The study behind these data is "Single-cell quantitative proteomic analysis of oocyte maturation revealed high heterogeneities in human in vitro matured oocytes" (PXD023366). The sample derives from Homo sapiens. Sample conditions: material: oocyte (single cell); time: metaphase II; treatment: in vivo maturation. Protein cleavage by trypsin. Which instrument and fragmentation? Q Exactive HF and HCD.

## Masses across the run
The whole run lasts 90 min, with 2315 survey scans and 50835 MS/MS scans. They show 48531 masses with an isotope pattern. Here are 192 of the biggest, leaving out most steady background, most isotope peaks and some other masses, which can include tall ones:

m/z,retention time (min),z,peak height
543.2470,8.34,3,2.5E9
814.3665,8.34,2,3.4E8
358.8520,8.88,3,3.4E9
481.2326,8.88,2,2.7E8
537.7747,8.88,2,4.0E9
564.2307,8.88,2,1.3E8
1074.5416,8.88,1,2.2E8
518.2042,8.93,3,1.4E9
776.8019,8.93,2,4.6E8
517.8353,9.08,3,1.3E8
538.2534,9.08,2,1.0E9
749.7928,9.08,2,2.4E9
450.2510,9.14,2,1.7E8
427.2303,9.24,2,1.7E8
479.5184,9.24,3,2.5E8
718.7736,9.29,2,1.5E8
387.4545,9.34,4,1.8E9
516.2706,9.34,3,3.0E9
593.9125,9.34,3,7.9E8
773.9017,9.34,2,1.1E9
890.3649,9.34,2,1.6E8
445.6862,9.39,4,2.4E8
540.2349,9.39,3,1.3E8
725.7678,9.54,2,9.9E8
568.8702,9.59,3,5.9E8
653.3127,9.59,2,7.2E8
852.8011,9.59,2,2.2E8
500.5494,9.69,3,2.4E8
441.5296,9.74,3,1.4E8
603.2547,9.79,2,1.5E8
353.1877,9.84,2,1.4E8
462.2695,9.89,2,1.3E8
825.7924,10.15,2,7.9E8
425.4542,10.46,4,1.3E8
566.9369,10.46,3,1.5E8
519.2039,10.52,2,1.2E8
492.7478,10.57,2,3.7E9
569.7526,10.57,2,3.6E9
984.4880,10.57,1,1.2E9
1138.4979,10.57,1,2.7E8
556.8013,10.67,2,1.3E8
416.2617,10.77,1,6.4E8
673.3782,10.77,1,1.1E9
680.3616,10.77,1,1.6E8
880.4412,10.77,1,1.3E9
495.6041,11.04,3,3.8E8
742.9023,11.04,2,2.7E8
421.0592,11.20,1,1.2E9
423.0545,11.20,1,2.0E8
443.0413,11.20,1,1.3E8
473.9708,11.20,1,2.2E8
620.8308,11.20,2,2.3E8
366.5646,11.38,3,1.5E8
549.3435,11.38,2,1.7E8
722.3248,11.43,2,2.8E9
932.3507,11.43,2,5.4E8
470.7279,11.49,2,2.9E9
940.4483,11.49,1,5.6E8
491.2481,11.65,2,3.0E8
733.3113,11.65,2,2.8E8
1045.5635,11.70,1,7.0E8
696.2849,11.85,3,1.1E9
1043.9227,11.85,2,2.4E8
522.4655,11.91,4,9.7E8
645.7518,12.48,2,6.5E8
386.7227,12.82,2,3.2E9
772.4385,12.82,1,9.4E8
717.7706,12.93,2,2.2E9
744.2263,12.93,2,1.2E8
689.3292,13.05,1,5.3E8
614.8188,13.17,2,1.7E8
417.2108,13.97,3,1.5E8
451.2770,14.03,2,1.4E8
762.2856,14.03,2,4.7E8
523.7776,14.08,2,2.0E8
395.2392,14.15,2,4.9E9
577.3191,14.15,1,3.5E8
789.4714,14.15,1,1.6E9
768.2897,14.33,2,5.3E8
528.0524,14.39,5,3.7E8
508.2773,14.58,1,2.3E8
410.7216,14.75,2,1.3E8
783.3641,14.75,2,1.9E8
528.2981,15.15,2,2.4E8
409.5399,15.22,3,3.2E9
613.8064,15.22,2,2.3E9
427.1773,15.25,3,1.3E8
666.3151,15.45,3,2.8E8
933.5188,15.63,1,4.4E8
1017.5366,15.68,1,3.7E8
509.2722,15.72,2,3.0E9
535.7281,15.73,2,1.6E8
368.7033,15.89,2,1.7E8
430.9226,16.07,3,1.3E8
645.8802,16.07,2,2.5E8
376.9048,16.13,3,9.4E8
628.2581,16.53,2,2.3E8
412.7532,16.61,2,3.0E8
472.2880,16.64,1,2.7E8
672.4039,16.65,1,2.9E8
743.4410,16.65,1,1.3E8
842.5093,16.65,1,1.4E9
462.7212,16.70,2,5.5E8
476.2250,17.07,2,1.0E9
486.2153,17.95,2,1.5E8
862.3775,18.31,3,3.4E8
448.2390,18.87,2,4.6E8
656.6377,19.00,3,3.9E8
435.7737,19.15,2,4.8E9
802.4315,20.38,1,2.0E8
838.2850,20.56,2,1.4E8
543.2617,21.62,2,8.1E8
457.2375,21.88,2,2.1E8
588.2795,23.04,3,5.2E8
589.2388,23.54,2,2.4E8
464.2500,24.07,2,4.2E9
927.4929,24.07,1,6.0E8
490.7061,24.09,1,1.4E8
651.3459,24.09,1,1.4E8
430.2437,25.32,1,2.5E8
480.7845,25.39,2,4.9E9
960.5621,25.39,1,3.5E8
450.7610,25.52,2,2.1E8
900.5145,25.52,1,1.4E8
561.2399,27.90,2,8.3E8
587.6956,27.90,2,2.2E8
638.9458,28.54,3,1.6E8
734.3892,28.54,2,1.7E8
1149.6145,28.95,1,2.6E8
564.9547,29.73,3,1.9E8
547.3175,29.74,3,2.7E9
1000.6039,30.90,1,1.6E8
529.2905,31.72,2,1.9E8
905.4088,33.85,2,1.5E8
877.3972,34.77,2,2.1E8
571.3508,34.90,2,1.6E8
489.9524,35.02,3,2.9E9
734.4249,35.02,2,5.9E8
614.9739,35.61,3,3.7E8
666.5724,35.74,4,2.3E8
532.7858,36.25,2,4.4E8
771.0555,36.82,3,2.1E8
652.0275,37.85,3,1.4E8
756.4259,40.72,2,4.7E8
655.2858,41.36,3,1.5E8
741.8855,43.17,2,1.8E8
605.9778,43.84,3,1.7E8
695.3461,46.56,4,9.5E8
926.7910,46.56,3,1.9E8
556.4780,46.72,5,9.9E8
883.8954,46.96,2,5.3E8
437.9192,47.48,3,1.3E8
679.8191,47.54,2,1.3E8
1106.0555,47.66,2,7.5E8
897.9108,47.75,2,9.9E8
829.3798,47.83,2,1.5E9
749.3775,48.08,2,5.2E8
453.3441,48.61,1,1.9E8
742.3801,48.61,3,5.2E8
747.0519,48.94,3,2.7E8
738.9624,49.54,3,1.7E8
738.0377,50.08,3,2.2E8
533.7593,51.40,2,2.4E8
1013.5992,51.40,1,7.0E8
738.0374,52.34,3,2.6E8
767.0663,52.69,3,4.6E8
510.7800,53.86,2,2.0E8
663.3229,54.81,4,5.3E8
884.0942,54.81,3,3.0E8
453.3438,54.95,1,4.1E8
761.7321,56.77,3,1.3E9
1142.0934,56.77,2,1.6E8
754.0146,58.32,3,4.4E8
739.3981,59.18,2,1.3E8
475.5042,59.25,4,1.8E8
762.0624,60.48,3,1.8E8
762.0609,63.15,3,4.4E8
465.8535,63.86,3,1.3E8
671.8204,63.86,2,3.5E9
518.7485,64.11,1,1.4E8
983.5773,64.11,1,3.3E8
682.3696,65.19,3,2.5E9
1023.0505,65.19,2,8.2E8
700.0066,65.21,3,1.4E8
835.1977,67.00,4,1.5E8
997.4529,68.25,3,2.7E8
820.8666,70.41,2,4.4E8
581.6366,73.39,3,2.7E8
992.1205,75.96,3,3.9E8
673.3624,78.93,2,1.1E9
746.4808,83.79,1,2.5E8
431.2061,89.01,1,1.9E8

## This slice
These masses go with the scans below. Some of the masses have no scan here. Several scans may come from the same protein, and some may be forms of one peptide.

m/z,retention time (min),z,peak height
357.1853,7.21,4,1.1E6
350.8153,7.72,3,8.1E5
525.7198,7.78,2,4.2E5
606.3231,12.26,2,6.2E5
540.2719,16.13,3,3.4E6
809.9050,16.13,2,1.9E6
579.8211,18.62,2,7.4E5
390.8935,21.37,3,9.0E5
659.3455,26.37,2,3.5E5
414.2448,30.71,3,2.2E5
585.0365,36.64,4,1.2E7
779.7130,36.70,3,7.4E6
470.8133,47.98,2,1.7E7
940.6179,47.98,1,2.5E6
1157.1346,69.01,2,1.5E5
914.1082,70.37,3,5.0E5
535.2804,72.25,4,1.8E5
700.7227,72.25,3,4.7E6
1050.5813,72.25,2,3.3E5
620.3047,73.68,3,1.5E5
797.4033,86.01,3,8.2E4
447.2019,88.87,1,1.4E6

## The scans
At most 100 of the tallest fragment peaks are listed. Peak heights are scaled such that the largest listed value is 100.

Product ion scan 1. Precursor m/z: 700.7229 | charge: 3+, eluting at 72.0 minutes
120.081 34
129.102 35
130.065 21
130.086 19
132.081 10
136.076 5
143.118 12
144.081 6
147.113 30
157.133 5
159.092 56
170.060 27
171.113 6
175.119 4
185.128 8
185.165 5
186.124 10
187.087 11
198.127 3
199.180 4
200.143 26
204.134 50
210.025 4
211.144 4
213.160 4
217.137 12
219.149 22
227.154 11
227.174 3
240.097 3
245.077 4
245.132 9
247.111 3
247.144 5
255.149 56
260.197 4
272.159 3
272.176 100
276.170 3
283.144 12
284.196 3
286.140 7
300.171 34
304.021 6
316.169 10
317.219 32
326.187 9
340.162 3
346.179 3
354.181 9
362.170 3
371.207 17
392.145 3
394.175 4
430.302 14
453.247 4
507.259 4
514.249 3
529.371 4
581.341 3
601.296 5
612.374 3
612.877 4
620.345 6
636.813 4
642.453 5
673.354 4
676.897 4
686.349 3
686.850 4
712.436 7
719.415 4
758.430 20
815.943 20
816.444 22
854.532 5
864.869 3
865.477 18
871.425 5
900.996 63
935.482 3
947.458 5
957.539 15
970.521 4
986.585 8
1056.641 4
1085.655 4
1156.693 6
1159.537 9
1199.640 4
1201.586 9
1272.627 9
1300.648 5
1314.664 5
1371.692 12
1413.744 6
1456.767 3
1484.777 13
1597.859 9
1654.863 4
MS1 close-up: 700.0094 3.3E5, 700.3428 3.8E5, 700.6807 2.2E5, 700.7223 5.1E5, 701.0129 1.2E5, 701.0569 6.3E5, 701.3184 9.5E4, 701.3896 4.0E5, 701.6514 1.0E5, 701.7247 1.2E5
Sequence: WLAVDYENVRPDIVLLGK
Estimated confidence: 0.99
Protein: Ornithine aminotransferase, mitochondrial (OAT, P04181)
What each peak is: y1-H2O (129.102), y1-NH3 (130.086), imm. Y (136.076), internal AV-CO (143.118), y1 (147.113), internal LA-CO (157.133), imm. W (159.092), internal AV (171.113), internal LA (185.128), internal IV-CO (185.165), y2-H2O (186.124), internal LL-CO (199.180), y2 (204.134), internal IV (213.160), internal LL (227.174), a2 (272.176), internal LAV (284.196), internal AVD (286.140), b2 (300.171), y3 (317.219), b3 (371.207), y4 (430.302), y5 (529.371), y11²⁺ (612.374), y11²⁺ M+1 (612.877), y6 (642.453), y12²⁺ (676.897), y13²⁺ (758.430), y14²⁺ (815.943), y14²⁺ M+1 (816.444), y8 (854.532), y15²⁺ (865.477), y16²⁺ (900.996), y17²⁺ (957.539)

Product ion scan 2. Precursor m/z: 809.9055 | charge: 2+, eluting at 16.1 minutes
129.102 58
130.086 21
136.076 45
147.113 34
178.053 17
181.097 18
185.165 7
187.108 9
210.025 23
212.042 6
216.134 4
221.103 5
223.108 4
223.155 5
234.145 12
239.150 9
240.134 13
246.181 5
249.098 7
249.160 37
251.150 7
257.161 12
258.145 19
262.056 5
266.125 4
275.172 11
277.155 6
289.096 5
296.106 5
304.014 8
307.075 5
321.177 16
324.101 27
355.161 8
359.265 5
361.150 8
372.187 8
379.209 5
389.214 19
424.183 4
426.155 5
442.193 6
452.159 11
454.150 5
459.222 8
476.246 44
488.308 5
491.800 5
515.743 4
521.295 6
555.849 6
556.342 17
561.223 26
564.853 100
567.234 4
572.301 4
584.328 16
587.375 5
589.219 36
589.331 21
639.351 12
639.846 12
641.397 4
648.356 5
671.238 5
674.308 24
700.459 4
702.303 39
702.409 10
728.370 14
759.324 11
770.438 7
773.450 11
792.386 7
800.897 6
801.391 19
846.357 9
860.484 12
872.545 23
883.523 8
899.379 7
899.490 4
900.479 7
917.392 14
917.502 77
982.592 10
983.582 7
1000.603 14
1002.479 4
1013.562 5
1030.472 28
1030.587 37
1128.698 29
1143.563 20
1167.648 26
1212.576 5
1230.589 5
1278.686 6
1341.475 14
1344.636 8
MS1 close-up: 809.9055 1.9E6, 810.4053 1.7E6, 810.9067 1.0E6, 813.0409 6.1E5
Sequence: YC[+57.0215]QHLGSALLSNQK
Estimated confidence: 0.99
Protein: Isoform 2 of NACHT, LRR and PYD domains-containing protein 7 (NLRP7, Q8WX94-2)
What each peak is: y1-H2O (129.102), y1-NH3 (130.086), imm. Y (136.076), y1 (147.113), internal HL-CO (223.155), internal HL (251.150), y2-H2O (257.161), y2-NH3 (258.145), internal QH (266.125), y2 (275.172), internal C[+57.0215]Q (289.096), a2 (296.106), b2 (324.101), y3-NH3 (372.187), internal QHL (379.209), y3 (389.214), internal C[+57.0215]QH (426.155), b3 (452.159), y4-NH3 (459.222), y4 (476.246), b9²⁺ (515.743), a4 (561.223), y5-NH3 (572.301), y11²⁺ (584.328), b4 (589.219), y5 (589.331), y12-H2O²⁺ (639.351), y12-NH3²⁺ (639.846), y12²⁺ (648.356), a5 (674.308), b5 (702.303), y6 (702.409), y13²⁺ (728.370), b6 (759.324), y7 (773.450), precursor-H2O²⁺ (800.897), precursor-NH3²⁺ (801.391), b7 (846.357), y8 (860.484), b8-H2O (899.379), y9-H2O (899.490), y9-NH3 (900.479), b8 (917.392), y9 (917.502), a9 (1002.479), y10-NH3 (1013.562), b9 (1030.472), y10 (1030.587), b10 (1143.563), y11 (1167.648), b11-H2O (1212.576), b11 (1230.589), y12-NH3 (1278.686), b12 (1344.636)

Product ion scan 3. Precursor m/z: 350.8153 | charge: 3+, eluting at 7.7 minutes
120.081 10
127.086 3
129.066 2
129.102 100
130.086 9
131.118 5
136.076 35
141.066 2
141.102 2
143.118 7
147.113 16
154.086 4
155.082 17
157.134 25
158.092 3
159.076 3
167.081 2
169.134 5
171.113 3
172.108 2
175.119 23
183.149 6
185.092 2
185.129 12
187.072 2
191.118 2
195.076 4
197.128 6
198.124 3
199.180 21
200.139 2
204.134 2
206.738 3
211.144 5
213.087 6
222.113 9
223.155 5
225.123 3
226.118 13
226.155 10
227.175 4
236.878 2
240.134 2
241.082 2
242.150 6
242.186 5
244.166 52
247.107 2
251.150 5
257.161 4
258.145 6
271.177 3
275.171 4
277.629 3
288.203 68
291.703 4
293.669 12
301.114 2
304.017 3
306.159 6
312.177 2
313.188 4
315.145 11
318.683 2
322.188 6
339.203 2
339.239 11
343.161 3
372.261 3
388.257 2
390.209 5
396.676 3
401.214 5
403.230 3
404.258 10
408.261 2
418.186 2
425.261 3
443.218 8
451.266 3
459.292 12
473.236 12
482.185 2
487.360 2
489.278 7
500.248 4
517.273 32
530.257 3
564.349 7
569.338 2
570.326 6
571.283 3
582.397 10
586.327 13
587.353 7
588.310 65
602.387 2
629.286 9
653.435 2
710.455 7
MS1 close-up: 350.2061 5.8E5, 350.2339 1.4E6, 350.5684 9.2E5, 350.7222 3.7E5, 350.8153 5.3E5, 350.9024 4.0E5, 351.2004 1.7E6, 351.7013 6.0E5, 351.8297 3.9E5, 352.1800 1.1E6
Sequence: EEYGEHMR
Estimated confidence: 0.90
Protein: Actin-like protein 8 (ACTL8, Q9H568)
What each peak is: imm. Y (136.076), y1-NH3 (158.092), y1 (175.119), y3²⁺ (222.113), b2-H2O (241.082), y4-H2O²⁺ (277.629), y2 (306.159), y5²⁺ (315.145), y6²⁺ (396.676), y3 (443.218), y5 (629.286)
Another precursor seems to contribute: LKPGAPLKPK (3+, m/z 350.23): y1 (147.113), b2 (242.186), y2 (244.166), b3 (339.239), y3 (372.261), b6 (564.349), y5 (582.397), y6 (653.435), y7 (710.455)

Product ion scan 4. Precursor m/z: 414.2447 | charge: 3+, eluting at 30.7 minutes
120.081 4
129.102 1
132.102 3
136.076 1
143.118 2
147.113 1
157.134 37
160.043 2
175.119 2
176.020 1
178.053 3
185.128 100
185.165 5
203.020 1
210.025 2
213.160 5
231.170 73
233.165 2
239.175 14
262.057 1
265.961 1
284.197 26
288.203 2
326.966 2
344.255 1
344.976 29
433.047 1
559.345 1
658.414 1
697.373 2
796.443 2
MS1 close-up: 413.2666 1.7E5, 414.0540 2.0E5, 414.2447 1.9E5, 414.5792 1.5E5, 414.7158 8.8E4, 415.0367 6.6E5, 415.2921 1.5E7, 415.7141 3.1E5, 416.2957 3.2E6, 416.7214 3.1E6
Sequence: LAFLVGQSIHR
Estimated confidence: 0.90
Protein: Piwi-like protein 1 (PIWIL1, Q96J94)
What each peak is: imm. F (120.081), a2 (157.134), y1 (175.119), b2 (185.128), internal LV-CO (185.165), internal LV (213.160), y6 (697.373), y7 (796.443)

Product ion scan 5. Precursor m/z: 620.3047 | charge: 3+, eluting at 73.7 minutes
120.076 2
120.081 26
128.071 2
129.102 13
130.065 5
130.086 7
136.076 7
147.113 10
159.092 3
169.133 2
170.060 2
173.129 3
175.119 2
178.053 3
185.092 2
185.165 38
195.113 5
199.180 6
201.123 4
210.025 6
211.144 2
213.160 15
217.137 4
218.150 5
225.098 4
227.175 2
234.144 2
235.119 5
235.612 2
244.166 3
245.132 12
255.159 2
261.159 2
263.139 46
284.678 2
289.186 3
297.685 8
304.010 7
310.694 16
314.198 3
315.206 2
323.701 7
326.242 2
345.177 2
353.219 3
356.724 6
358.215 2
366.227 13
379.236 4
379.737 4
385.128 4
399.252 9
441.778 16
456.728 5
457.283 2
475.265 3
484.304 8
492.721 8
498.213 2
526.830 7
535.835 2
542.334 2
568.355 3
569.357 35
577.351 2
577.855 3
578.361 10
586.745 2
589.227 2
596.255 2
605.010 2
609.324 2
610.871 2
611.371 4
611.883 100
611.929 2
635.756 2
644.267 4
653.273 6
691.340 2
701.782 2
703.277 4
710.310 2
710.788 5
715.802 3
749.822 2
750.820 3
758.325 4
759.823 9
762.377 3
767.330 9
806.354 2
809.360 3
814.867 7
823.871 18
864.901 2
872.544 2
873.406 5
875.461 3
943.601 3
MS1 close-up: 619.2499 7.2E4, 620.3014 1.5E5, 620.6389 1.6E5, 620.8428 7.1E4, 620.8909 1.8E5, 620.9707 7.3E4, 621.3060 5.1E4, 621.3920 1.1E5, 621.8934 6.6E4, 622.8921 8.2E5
Sequence: LVILDNYDLASEWAAK with a potassium ion in place of a proton (+37.956 Da); the site is not settled
Estimated confidence: 0.90
Protein: Glucosamine-6-phosphate deaminase 2 (GNPDA2, Q8TDQ7)
What each peak is: y1-H2O (129.102), y1-NH3 (130.086), imm. Y (136.076), y1 (147.113), imm. W (159.092), a2 (185.165), y2-NH3 (201.123), b2 (213.160), y2 (218.150), y3 (289.186), b3 (326.242), y4 (475.265), y10²⁺ (596.255), y11-H2O²⁺ (644.267), y11²⁺ (653.273), y6 (691.340), y12-H2O²⁺ (701.782), y12²⁺ (710.788), y13-H2O²⁺ (758.325), y7 (762.377), y13²⁺ (767.330), y14-H2O²⁺ (814.867), y14²⁺ (823.871), y15-NH3²⁺ (864.901), y15²⁺ (873.406), y8 (875.461)

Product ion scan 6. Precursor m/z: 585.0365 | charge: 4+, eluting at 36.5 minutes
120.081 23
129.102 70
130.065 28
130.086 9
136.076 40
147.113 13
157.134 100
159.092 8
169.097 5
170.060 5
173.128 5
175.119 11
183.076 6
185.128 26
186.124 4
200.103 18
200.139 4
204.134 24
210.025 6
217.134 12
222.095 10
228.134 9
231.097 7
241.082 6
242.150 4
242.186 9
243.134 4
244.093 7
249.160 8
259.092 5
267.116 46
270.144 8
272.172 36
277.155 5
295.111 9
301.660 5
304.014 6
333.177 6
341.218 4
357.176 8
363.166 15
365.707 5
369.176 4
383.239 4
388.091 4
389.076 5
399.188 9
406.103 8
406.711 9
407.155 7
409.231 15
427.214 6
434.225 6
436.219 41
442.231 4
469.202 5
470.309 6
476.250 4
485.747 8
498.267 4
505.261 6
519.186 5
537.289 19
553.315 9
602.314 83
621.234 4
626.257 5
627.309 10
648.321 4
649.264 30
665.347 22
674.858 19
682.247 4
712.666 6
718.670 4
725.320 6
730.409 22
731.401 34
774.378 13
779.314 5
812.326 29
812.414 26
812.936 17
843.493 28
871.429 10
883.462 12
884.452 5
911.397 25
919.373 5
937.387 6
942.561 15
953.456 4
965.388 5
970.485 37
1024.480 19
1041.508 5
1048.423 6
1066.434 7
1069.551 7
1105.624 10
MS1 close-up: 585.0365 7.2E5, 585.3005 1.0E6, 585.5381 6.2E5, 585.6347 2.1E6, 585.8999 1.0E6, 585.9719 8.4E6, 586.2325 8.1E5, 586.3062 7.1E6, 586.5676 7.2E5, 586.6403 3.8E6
Sequence: AIEEGVNHMWTVSAFQQHPR
Estimated confidence: 0.99
Protein: Glucosamine-6-phosphate deaminase 2 (GNPDA2, Q8TDQ7) (or a close relative)
What each peak is: imm. F (120.081), a2 (157.134), imm. W (159.092), y1 (175.119), b2 (185.128), y2 (272.172), y5²⁺ (333.177), y6²⁺ (406.711), y3 (409.231), y7²⁺ (442.231), y8²⁺ (485.747), y4 (537.289), y5-NH3 (648.321), y5 (665.347), y6 (812.414), y8-NH3 (953.456), y8 (970.485), b18-H2O²⁺ (1024.480), y9 (1069.551)
Another precursor seems to contribute: MYLNEYVLKPATEGK (3+, m/z 585.97): y1 (147.113), y2 (204.134), b2 (295.111), y4 (434.225), y5 (505.261), y6 (602.314), y7 (730.409), y8 (843.493), y9 (942.561), y10 (1105.624)

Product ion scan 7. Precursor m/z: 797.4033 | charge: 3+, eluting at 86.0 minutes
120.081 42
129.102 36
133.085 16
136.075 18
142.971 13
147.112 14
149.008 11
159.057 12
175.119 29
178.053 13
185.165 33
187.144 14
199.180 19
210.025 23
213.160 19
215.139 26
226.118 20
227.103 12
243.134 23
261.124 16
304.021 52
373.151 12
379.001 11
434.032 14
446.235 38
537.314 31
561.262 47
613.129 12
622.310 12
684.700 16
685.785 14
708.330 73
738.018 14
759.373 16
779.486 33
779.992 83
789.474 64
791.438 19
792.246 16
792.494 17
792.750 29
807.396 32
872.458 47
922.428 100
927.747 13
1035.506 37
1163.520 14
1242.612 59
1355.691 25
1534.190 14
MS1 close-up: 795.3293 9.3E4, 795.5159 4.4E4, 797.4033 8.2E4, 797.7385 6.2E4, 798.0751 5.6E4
Sequence: Q[-17.0265]APQTIHLPSGEILDVFDAAER
Estimated confidence: 0.35
Other contenders: QAPQ[-17.0265]TIHLPSGEILDVFDAAER 0.35
Too few site-determining ions to place the modification firmly.
Protein: Cytoplasmic aconitate hydratase (ACO1, P21399), if the peptide is right
What each peak is (best match): imm. F (120.081), y1 (175.119), internal TI-CO (187.144), internal TI (215.139), internal PQ (226.118), internal EI (243.134), y4 (446.235), y5 (561.262), b6 (622.310), y6 (708.330), b7 (759.373), y7 (807.396), b8 (872.458), y8 (922.428), y9 (1035.506), b12 (1242.612), b13 (1355.691)

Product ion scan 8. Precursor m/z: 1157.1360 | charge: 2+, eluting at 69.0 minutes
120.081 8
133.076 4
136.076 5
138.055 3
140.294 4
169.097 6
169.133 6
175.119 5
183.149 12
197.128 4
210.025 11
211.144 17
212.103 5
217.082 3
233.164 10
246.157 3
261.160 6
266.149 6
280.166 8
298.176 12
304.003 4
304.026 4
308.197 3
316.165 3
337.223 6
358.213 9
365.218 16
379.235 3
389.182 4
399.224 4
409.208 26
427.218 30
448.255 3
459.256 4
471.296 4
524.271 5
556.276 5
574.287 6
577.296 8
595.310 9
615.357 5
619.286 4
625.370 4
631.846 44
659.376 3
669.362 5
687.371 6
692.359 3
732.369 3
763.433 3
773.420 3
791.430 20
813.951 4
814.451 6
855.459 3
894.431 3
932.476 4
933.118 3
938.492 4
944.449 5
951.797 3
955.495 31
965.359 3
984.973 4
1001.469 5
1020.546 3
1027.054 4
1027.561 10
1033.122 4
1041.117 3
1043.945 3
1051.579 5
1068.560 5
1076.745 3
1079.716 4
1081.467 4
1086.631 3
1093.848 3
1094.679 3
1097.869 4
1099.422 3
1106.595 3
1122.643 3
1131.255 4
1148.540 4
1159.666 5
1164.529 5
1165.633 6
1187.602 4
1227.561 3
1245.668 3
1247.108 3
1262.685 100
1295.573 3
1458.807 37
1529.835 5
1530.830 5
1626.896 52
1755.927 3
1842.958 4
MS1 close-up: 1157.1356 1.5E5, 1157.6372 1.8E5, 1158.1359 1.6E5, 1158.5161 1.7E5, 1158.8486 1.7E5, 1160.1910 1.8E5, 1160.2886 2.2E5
Sequence: FIPLSEPAPVPPIPNEQQLAR
Estimated confidence: 0.99
Protein: COP9 signalosome complex subunit 8 (COPS8, Q99627)
What each peak is: imm. F (120.081), internal PA (169.097), internal PV-CO (169.133), y1 (175.119), internal IP-CO (183.149), internal PV (197.128), internal IP (211.144), internal PN (212.103), internal SE (217.082), a2 (233.164), y2 (246.157), b2 (261.160), internal PAP (266.149), internal PLS-H2O (280.166), internal PLS (298.176), internal PPI (308.197), b3 (358.213), internal PAPV (365.218), internal PLSE (427.218), b4 (471.296), internal PLSEP (524.271), internal PLSEPA (595.310), y5 (615.357), y11²⁺ (631.846), a6 (659.376), b6-H2O (669.362), b6 (687.371), y15²⁺ (813.951), y15²⁺ M+1 (814.451), b8 (855.459), y8 (955.495), y19²⁺ (1027.054), y19²⁺ M+1 (1027.561), b10 (1051.579), y10 (1165.633), y11 (1262.685), y13 (1458.807), y14 (1529.835), y14 M+1 (1530.830), y15 (1626.896), y16 (1755.927), y17 (1842.958)

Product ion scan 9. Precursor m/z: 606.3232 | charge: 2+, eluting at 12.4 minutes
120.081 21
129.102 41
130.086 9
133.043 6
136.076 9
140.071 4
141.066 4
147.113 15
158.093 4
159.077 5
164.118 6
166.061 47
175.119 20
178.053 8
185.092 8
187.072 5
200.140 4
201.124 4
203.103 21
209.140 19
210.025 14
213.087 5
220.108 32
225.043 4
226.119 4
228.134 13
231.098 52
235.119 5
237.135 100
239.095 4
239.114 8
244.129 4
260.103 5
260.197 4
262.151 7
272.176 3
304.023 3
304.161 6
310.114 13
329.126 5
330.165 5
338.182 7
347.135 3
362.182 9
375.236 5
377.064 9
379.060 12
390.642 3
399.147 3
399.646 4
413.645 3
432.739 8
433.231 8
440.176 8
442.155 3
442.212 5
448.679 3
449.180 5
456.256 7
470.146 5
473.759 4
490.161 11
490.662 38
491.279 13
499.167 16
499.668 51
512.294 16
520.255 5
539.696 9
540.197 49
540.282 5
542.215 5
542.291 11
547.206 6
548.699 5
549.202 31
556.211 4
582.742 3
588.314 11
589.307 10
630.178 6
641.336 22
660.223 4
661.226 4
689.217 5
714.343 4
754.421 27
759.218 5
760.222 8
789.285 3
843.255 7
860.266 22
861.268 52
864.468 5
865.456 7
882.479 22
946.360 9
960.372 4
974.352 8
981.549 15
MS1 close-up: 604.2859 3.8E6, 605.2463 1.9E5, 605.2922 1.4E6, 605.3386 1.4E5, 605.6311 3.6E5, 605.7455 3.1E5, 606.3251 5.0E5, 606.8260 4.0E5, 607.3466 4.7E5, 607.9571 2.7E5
Sequence: TEVQLEHLSR
Estimated confidence: 0.99
Protein: Cell growth regulator with EF hand domain protein 1 (CGREF1, Q99674)
What each peak is: y1-NH3 (158.093), y1 (175.119), a2 (203.103), b2-H2O (213.087), b2 (231.098), y2 (262.151), b3 (330.165), internal HLS (338.182), y3 (375.236), y7-H2O²⁺ (432.739), y7-NH3²⁺ (433.231), y8²⁺ (491.279), y4 (512.294), y5 (641.336), y6 (754.421), y7-H2O (864.468), y7-NH3 (865.456), y7 (882.479), y8 (981.549)

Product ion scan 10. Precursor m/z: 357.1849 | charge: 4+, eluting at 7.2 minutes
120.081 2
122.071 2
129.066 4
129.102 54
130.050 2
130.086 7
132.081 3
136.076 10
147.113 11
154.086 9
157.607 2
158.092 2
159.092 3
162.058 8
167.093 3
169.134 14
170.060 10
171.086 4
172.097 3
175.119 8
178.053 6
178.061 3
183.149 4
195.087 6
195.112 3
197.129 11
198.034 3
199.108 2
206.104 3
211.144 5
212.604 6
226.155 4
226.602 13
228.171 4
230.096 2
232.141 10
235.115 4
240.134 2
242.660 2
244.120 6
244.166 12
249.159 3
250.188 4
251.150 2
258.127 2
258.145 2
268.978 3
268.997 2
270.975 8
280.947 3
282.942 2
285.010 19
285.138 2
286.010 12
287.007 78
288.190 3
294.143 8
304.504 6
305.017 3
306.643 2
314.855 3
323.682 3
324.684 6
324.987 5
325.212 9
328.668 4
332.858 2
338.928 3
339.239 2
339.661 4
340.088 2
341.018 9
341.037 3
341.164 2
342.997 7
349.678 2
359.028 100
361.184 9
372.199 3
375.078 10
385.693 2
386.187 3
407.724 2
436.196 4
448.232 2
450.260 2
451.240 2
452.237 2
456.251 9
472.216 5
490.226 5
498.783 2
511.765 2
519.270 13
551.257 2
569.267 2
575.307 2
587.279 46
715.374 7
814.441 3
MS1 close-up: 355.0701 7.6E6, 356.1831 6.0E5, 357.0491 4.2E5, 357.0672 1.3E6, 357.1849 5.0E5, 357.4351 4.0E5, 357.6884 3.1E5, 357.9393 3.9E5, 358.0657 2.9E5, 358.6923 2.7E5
Sequence: M[+15.9949]KQE[-18.0106]PVKPEEGR
Estimated confidence: 0.85
Protein: Transforming protein RhoA (RHOA, P61586)
What each peak is: y1-NH3 (158.092), y1 (175.119), y2 (232.141), b2-H2O (258.127), y5-H2O²⁺ (285.138), y5²⁺ (294.143), y8³⁺ (304.504), b5²⁺ (306.643), y6-NH3²⁺ (349.678), y3 (361.184), b3-H2O (386.187), y7²⁺ (407.724), y8²⁺ (456.251), y4-H2O (472.216), y4 (490.226), y9²⁺ (511.765), y5-H2O (569.267), y5 (587.279), y6 (715.374), y7 (814.441)

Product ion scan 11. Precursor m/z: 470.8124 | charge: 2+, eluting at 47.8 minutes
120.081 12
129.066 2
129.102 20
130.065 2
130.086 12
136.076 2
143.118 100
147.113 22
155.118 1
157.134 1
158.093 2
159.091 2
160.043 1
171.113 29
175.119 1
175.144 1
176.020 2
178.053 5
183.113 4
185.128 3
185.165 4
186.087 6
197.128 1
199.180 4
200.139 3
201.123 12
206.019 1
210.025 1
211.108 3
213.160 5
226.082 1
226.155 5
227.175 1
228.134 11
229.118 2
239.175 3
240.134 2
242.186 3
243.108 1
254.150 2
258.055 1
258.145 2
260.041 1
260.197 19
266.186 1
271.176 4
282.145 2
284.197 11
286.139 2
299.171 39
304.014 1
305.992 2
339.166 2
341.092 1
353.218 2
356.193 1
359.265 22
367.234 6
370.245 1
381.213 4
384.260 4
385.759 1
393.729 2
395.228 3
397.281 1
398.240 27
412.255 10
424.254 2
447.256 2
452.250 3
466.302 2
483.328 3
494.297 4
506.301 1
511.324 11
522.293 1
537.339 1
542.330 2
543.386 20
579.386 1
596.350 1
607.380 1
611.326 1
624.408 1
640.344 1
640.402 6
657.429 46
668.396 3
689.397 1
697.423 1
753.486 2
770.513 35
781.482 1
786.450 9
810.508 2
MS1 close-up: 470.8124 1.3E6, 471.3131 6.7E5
Sequence: GLLNAIVIK
Estimated confidence: 0.98
Protein: Ornithine aminotransferase, mitochondrial (OAT, P04181)
What each peak is: y1-H2O (129.102), y1-NH3 (130.086), a2 (143.118), y1 (147.113), internal AI-CO (157.134), internal NA-CO (158.093), b2 (171.113), internal AI (185.128), internal IV-CO (185.165), internal NA (186.087), internal LL-CO (199.180), internal LN-CO (200.139), internal IV (213.160), internal LL (227.175), internal LN (228.134), y2-H2O (242.186), y2 (260.197), b3-H2O (266.186), b3 (284.197), internal LNA (299.171), y3 (359.265), a4 (370.245), b4-NH3 (381.213), y7²⁺ (385.759), internal AIVI (397.281), b4 (398.240), internal LLNA (412.255), b5-NH3 (452.250), y5 (543.386), y6-NH3 (640.402), y6 (657.429), y7-NH3 (753.486), y7 (770.513)

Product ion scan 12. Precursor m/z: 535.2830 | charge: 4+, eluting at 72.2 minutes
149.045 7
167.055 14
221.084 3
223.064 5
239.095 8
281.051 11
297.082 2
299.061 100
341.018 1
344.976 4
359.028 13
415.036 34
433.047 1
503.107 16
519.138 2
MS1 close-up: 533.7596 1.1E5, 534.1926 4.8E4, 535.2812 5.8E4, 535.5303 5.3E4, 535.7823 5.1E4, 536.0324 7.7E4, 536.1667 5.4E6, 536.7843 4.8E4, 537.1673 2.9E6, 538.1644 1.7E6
Sequence: unidentified

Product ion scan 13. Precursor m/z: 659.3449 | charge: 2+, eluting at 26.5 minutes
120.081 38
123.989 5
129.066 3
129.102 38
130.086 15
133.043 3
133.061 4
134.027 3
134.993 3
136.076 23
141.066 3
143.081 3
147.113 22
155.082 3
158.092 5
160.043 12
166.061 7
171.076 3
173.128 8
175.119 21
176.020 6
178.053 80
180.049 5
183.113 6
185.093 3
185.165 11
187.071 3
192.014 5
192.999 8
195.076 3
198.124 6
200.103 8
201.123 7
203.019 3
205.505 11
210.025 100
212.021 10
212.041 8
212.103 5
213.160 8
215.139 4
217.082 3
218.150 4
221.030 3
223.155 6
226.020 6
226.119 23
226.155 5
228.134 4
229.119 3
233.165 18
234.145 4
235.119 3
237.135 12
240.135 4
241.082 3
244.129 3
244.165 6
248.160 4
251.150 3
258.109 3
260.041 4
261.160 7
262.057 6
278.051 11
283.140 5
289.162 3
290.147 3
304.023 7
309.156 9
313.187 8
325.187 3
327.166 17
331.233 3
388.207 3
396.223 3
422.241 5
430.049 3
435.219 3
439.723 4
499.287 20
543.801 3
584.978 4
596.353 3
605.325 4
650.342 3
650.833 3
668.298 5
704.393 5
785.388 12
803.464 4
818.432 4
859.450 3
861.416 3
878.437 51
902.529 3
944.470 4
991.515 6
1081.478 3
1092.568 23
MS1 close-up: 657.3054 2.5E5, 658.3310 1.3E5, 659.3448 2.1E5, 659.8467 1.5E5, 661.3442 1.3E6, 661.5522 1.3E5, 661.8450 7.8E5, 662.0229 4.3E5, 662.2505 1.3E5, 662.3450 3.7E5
Sequence: PQTLPLSYQDR
Estimated confidence: 0.99
Protein: Gamma-tubulin complex component 3 (TUBGCP3, Q96CW5)
What each peak is: imm. Y (136.076), y1-NH3 (158.092), y1 (175.119), a2 (198.124), b2 (226.119), y2 (290.147), b3-H2O (309.156), b3 (327.166), b4-H2O (422.241), y7²⁺ (439.723), precursor-H2O²⁺ (650.342), precursor-NH3²⁺ (650.833), y5 (668.298), y7-NH3 (861.416), y7 (878.437), y8 (991.515), y9 (1092.568)

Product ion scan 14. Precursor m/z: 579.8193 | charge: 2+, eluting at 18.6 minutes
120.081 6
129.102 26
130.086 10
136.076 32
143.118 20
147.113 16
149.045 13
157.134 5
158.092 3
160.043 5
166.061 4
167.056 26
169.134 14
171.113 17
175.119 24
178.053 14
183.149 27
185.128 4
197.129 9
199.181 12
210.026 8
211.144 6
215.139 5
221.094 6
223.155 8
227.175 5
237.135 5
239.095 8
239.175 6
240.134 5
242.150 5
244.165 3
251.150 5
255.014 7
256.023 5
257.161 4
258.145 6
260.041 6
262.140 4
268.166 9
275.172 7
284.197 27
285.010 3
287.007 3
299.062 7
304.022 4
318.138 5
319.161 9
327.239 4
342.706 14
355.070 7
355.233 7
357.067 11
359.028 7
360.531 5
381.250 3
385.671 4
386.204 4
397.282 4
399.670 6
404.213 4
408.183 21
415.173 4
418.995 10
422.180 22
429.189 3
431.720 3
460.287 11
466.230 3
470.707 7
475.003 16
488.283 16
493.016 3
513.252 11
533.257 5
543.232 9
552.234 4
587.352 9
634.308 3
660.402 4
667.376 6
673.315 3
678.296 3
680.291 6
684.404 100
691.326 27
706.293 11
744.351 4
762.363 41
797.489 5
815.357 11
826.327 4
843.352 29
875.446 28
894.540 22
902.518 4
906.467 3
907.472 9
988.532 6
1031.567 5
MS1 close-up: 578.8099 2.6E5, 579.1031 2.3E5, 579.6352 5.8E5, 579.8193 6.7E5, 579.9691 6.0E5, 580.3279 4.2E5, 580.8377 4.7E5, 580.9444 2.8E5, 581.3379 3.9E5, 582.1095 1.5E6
Sequence: GIILAGTEEQK
Estimated confidence: 0.90
Protein: Complex I assembly factor ACAD9, mitochondrial (ACAD9, Q9H845)
What each peak is: y1-H2O (129.102), y1-NH3 (130.086), a2 (143.118), y1 (147.113), b2 (171.113), internal LAG (242.150), y2-H2O (257.161), y2-NH3 (258.145), y2 (275.172), b3 (284.197), internal ILAG (355.233), y3-H2O (386.204), b4 (397.282), y3 (404.213), y4 (533.257), y5 (634.308), y6-H2O (673.315), y6 (691.326), y7-H2O (744.351), y7 (762.363), y8 (875.446), y9 (988.532)
Another precursor seems to contribute: YGAHNYHPLPVALER (3+, m/z 579.63): y1 (175.119), b2 (221.094), b4 (429.189), y4 (488.283), b5 (543.232), y5 (587.352), y6 (684.404), b6 (706.293), y7 (797.489), b7 (843.352), y8 (894.540)

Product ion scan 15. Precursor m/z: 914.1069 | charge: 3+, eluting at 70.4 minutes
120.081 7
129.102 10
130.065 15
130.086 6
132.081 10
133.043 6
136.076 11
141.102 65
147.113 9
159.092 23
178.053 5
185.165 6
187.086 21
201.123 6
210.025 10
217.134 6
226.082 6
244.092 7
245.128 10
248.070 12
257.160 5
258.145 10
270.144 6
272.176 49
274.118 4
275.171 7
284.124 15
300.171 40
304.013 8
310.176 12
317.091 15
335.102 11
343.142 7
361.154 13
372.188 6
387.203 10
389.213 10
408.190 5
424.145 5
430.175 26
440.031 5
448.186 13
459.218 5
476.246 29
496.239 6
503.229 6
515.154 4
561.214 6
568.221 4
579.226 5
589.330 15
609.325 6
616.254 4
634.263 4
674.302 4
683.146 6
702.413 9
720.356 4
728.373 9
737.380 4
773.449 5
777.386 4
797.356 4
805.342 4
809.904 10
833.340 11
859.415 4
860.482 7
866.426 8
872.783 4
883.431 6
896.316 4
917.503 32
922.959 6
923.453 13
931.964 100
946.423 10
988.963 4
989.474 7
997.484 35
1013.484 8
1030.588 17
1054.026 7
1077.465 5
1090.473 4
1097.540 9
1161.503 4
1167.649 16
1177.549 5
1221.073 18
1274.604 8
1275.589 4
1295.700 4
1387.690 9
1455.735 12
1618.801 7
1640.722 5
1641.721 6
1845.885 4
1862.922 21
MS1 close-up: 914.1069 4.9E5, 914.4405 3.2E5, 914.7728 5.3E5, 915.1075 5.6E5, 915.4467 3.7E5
Relative to scan 2, the neutral mass is about 1121.50 Da heavier. Recurring here: scan 2's y5, y6, y7, y8, y9, y10, y11 and y13²⁺.
Sequence: LWSC[+57.0215]SLMPFYC[+57.0215]QHLGSALLSNQK
Estimated confidence: 0.99
Protein: Isoform 2 of NACHT, LRR and PYD domains-containing protein 7 (NLRP7, Q8WX94-2)
What each peak is: imm. F (120.081), y1-H2O (129.102), y1-NH3 (130.086), imm. C(cam) (133.043), imm. Y (136.076), y1 (147.113), imm. W (159.092), internal SL (201.123), internal PF-CO (217.134), internal PF (245.128), internal SC[+57.0215] (248.070), y2-H2O (257.160), y2-NH3 (258.145), a2 (272.176), internal WS (274.118), y2 (275.171), b2 (300.171), internal SC[+57.0215]S-H2O (317.091), internal SC[+57.0215]S (335.102), internal C[+57.0215]SL-H2O (343.142), internal C[+57.0215]SL (361.154), y3-NH3 (372.188), b3 (387.203), y3 (389.213), internal PFY (408.190), internal SC[+57.0215]SL (448.186), y4-NH3 (459.218), y4 (476.246), internal PFYC[+57.0215] (568.221), y5 (589.330), b5-H2O (616.254), b5 (634.263), y6 (702.413), y13²⁺ (728.373), y7 (773.449), y14²⁺ (809.904), internal PFYC[+57.0215]QH (833.340), y8 (860.482), y15²⁺ (883.431), y9 (917.503), y16-H2O²⁺ (922.959), y16-NH3²⁺ (923.453), y16²⁺ (931.964), y17-NH3²⁺ (988.963), y17²⁺ (997.484), y10 (1030.588), y18²⁺ (1054.026), y19²⁺ (1097.540), y11 (1167.649), y20²⁺ (1177.549), y21²⁺ (1221.073), y12 (1295.700), y13 (1455.735), y14 (1618.801), y16-NH3 (1845.885), y16 (1862.922)

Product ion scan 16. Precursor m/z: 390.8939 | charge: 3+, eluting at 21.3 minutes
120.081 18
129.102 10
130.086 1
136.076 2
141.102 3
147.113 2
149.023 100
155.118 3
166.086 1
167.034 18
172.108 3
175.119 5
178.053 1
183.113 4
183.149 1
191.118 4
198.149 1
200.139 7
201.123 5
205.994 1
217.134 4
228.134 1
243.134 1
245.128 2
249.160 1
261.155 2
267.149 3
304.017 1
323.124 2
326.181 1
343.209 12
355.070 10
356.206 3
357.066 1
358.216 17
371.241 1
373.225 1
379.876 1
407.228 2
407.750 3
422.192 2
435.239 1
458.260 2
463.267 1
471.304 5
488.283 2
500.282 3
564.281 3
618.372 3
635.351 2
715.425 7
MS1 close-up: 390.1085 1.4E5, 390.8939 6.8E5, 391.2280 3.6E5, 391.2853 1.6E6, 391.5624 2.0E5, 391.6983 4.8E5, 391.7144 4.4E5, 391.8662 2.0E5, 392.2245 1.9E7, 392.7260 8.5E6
Sequence: NIEVPFKPAR
Estimated confidence: 0.99
Protein: Cytoplasmic aconitate hydratase (ACO1, P21399)
What each peak is: imm. F (120.081), y3²⁺ (172.108), y1 (175.119), a2 (200.139), b2 (228.134), y3-NH3 (326.181), y3 (343.209), y6²⁺ (358.216), internal PFK (373.225), y7²⁺ (407.750), y4 (471.304), y5 (618.372), y6 (715.425)

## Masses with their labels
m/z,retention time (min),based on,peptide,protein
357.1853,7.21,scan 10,M[+15.9949]KQE[-18.0106]PVKPEEGR,RHOA
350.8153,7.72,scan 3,EEYGEHMR,ACTL8
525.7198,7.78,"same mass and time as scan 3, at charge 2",EEYGEHMR,ACTL8
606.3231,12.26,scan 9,TEVQLEHLSR,CGREF1
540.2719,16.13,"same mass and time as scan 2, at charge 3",YC[+57.0215]QHLGSALLSNQK,NLRP7
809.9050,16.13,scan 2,YC[+57.0215]QHLGSALLSNQK,NLRP7
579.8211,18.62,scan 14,GIILAGTEEQK,ACAD9
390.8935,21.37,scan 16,NIEVPFKPAR,ACO1
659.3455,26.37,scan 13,PQTLPLSYQDR,TUBGCP3
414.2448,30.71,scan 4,LAFLVGQSIHR,PIWIL1
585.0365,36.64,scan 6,AIEEGVNHMWTVSAFQQHPR,GNPDA2 (or a close relative)
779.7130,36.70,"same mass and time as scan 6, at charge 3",AIEEGVNHMWTVSAFQQHPR,GNPDA2 (or a close relative)
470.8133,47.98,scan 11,GLLNAIVIK,OAT
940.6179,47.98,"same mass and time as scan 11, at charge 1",GLLNAIVIK,OAT
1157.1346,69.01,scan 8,FIPLSEPAPVPPIPNEQQLAR,COPS8
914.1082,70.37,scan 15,LWSC[+57.0215]SLMPFYC[+57.0215]QHLGSALLSNQK,NLRP7
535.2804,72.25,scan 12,not assigned,-
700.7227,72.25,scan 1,WLAVDYENVRPDIVLLGK,OAT
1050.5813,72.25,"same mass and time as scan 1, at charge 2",WLAVDYENVRPDIVLLGK,OAT
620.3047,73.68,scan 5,"LVILDNYDLASEWAAK, carrying a potassium ion in place of a proton (+37.956 Da) at an undetermined site",GNPDA2
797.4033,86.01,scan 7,Q[-17.0265]APQTIHLPSGEILDVFDAAER (only a guess),"ACO1, if the peptide is right"
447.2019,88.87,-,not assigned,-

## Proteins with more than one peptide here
- Scans 1 and 11: 2 peptides of Ornithine aminotransferase, mitochondrial (OAT, P04181). These scans cover residues 275-292 and 375-383 of its 439 residues.
- Scans 2 and 15: 2 peptides of Isoform 2 of NACHT, LRR and PYD domains-containing protein 7 (NLRP7, Q8WX94-2). These scans cover residues 910-932 of its 1009 residues.
- Scans 5 and 6: 2 peptides of Glucosamine-6-phosphate deaminase 2 (GNPDA2, Q8TDQ7). These scans cover residues 3-18 and 215-234 of its 276 residues. 1 of the peptides could also come from a close relative.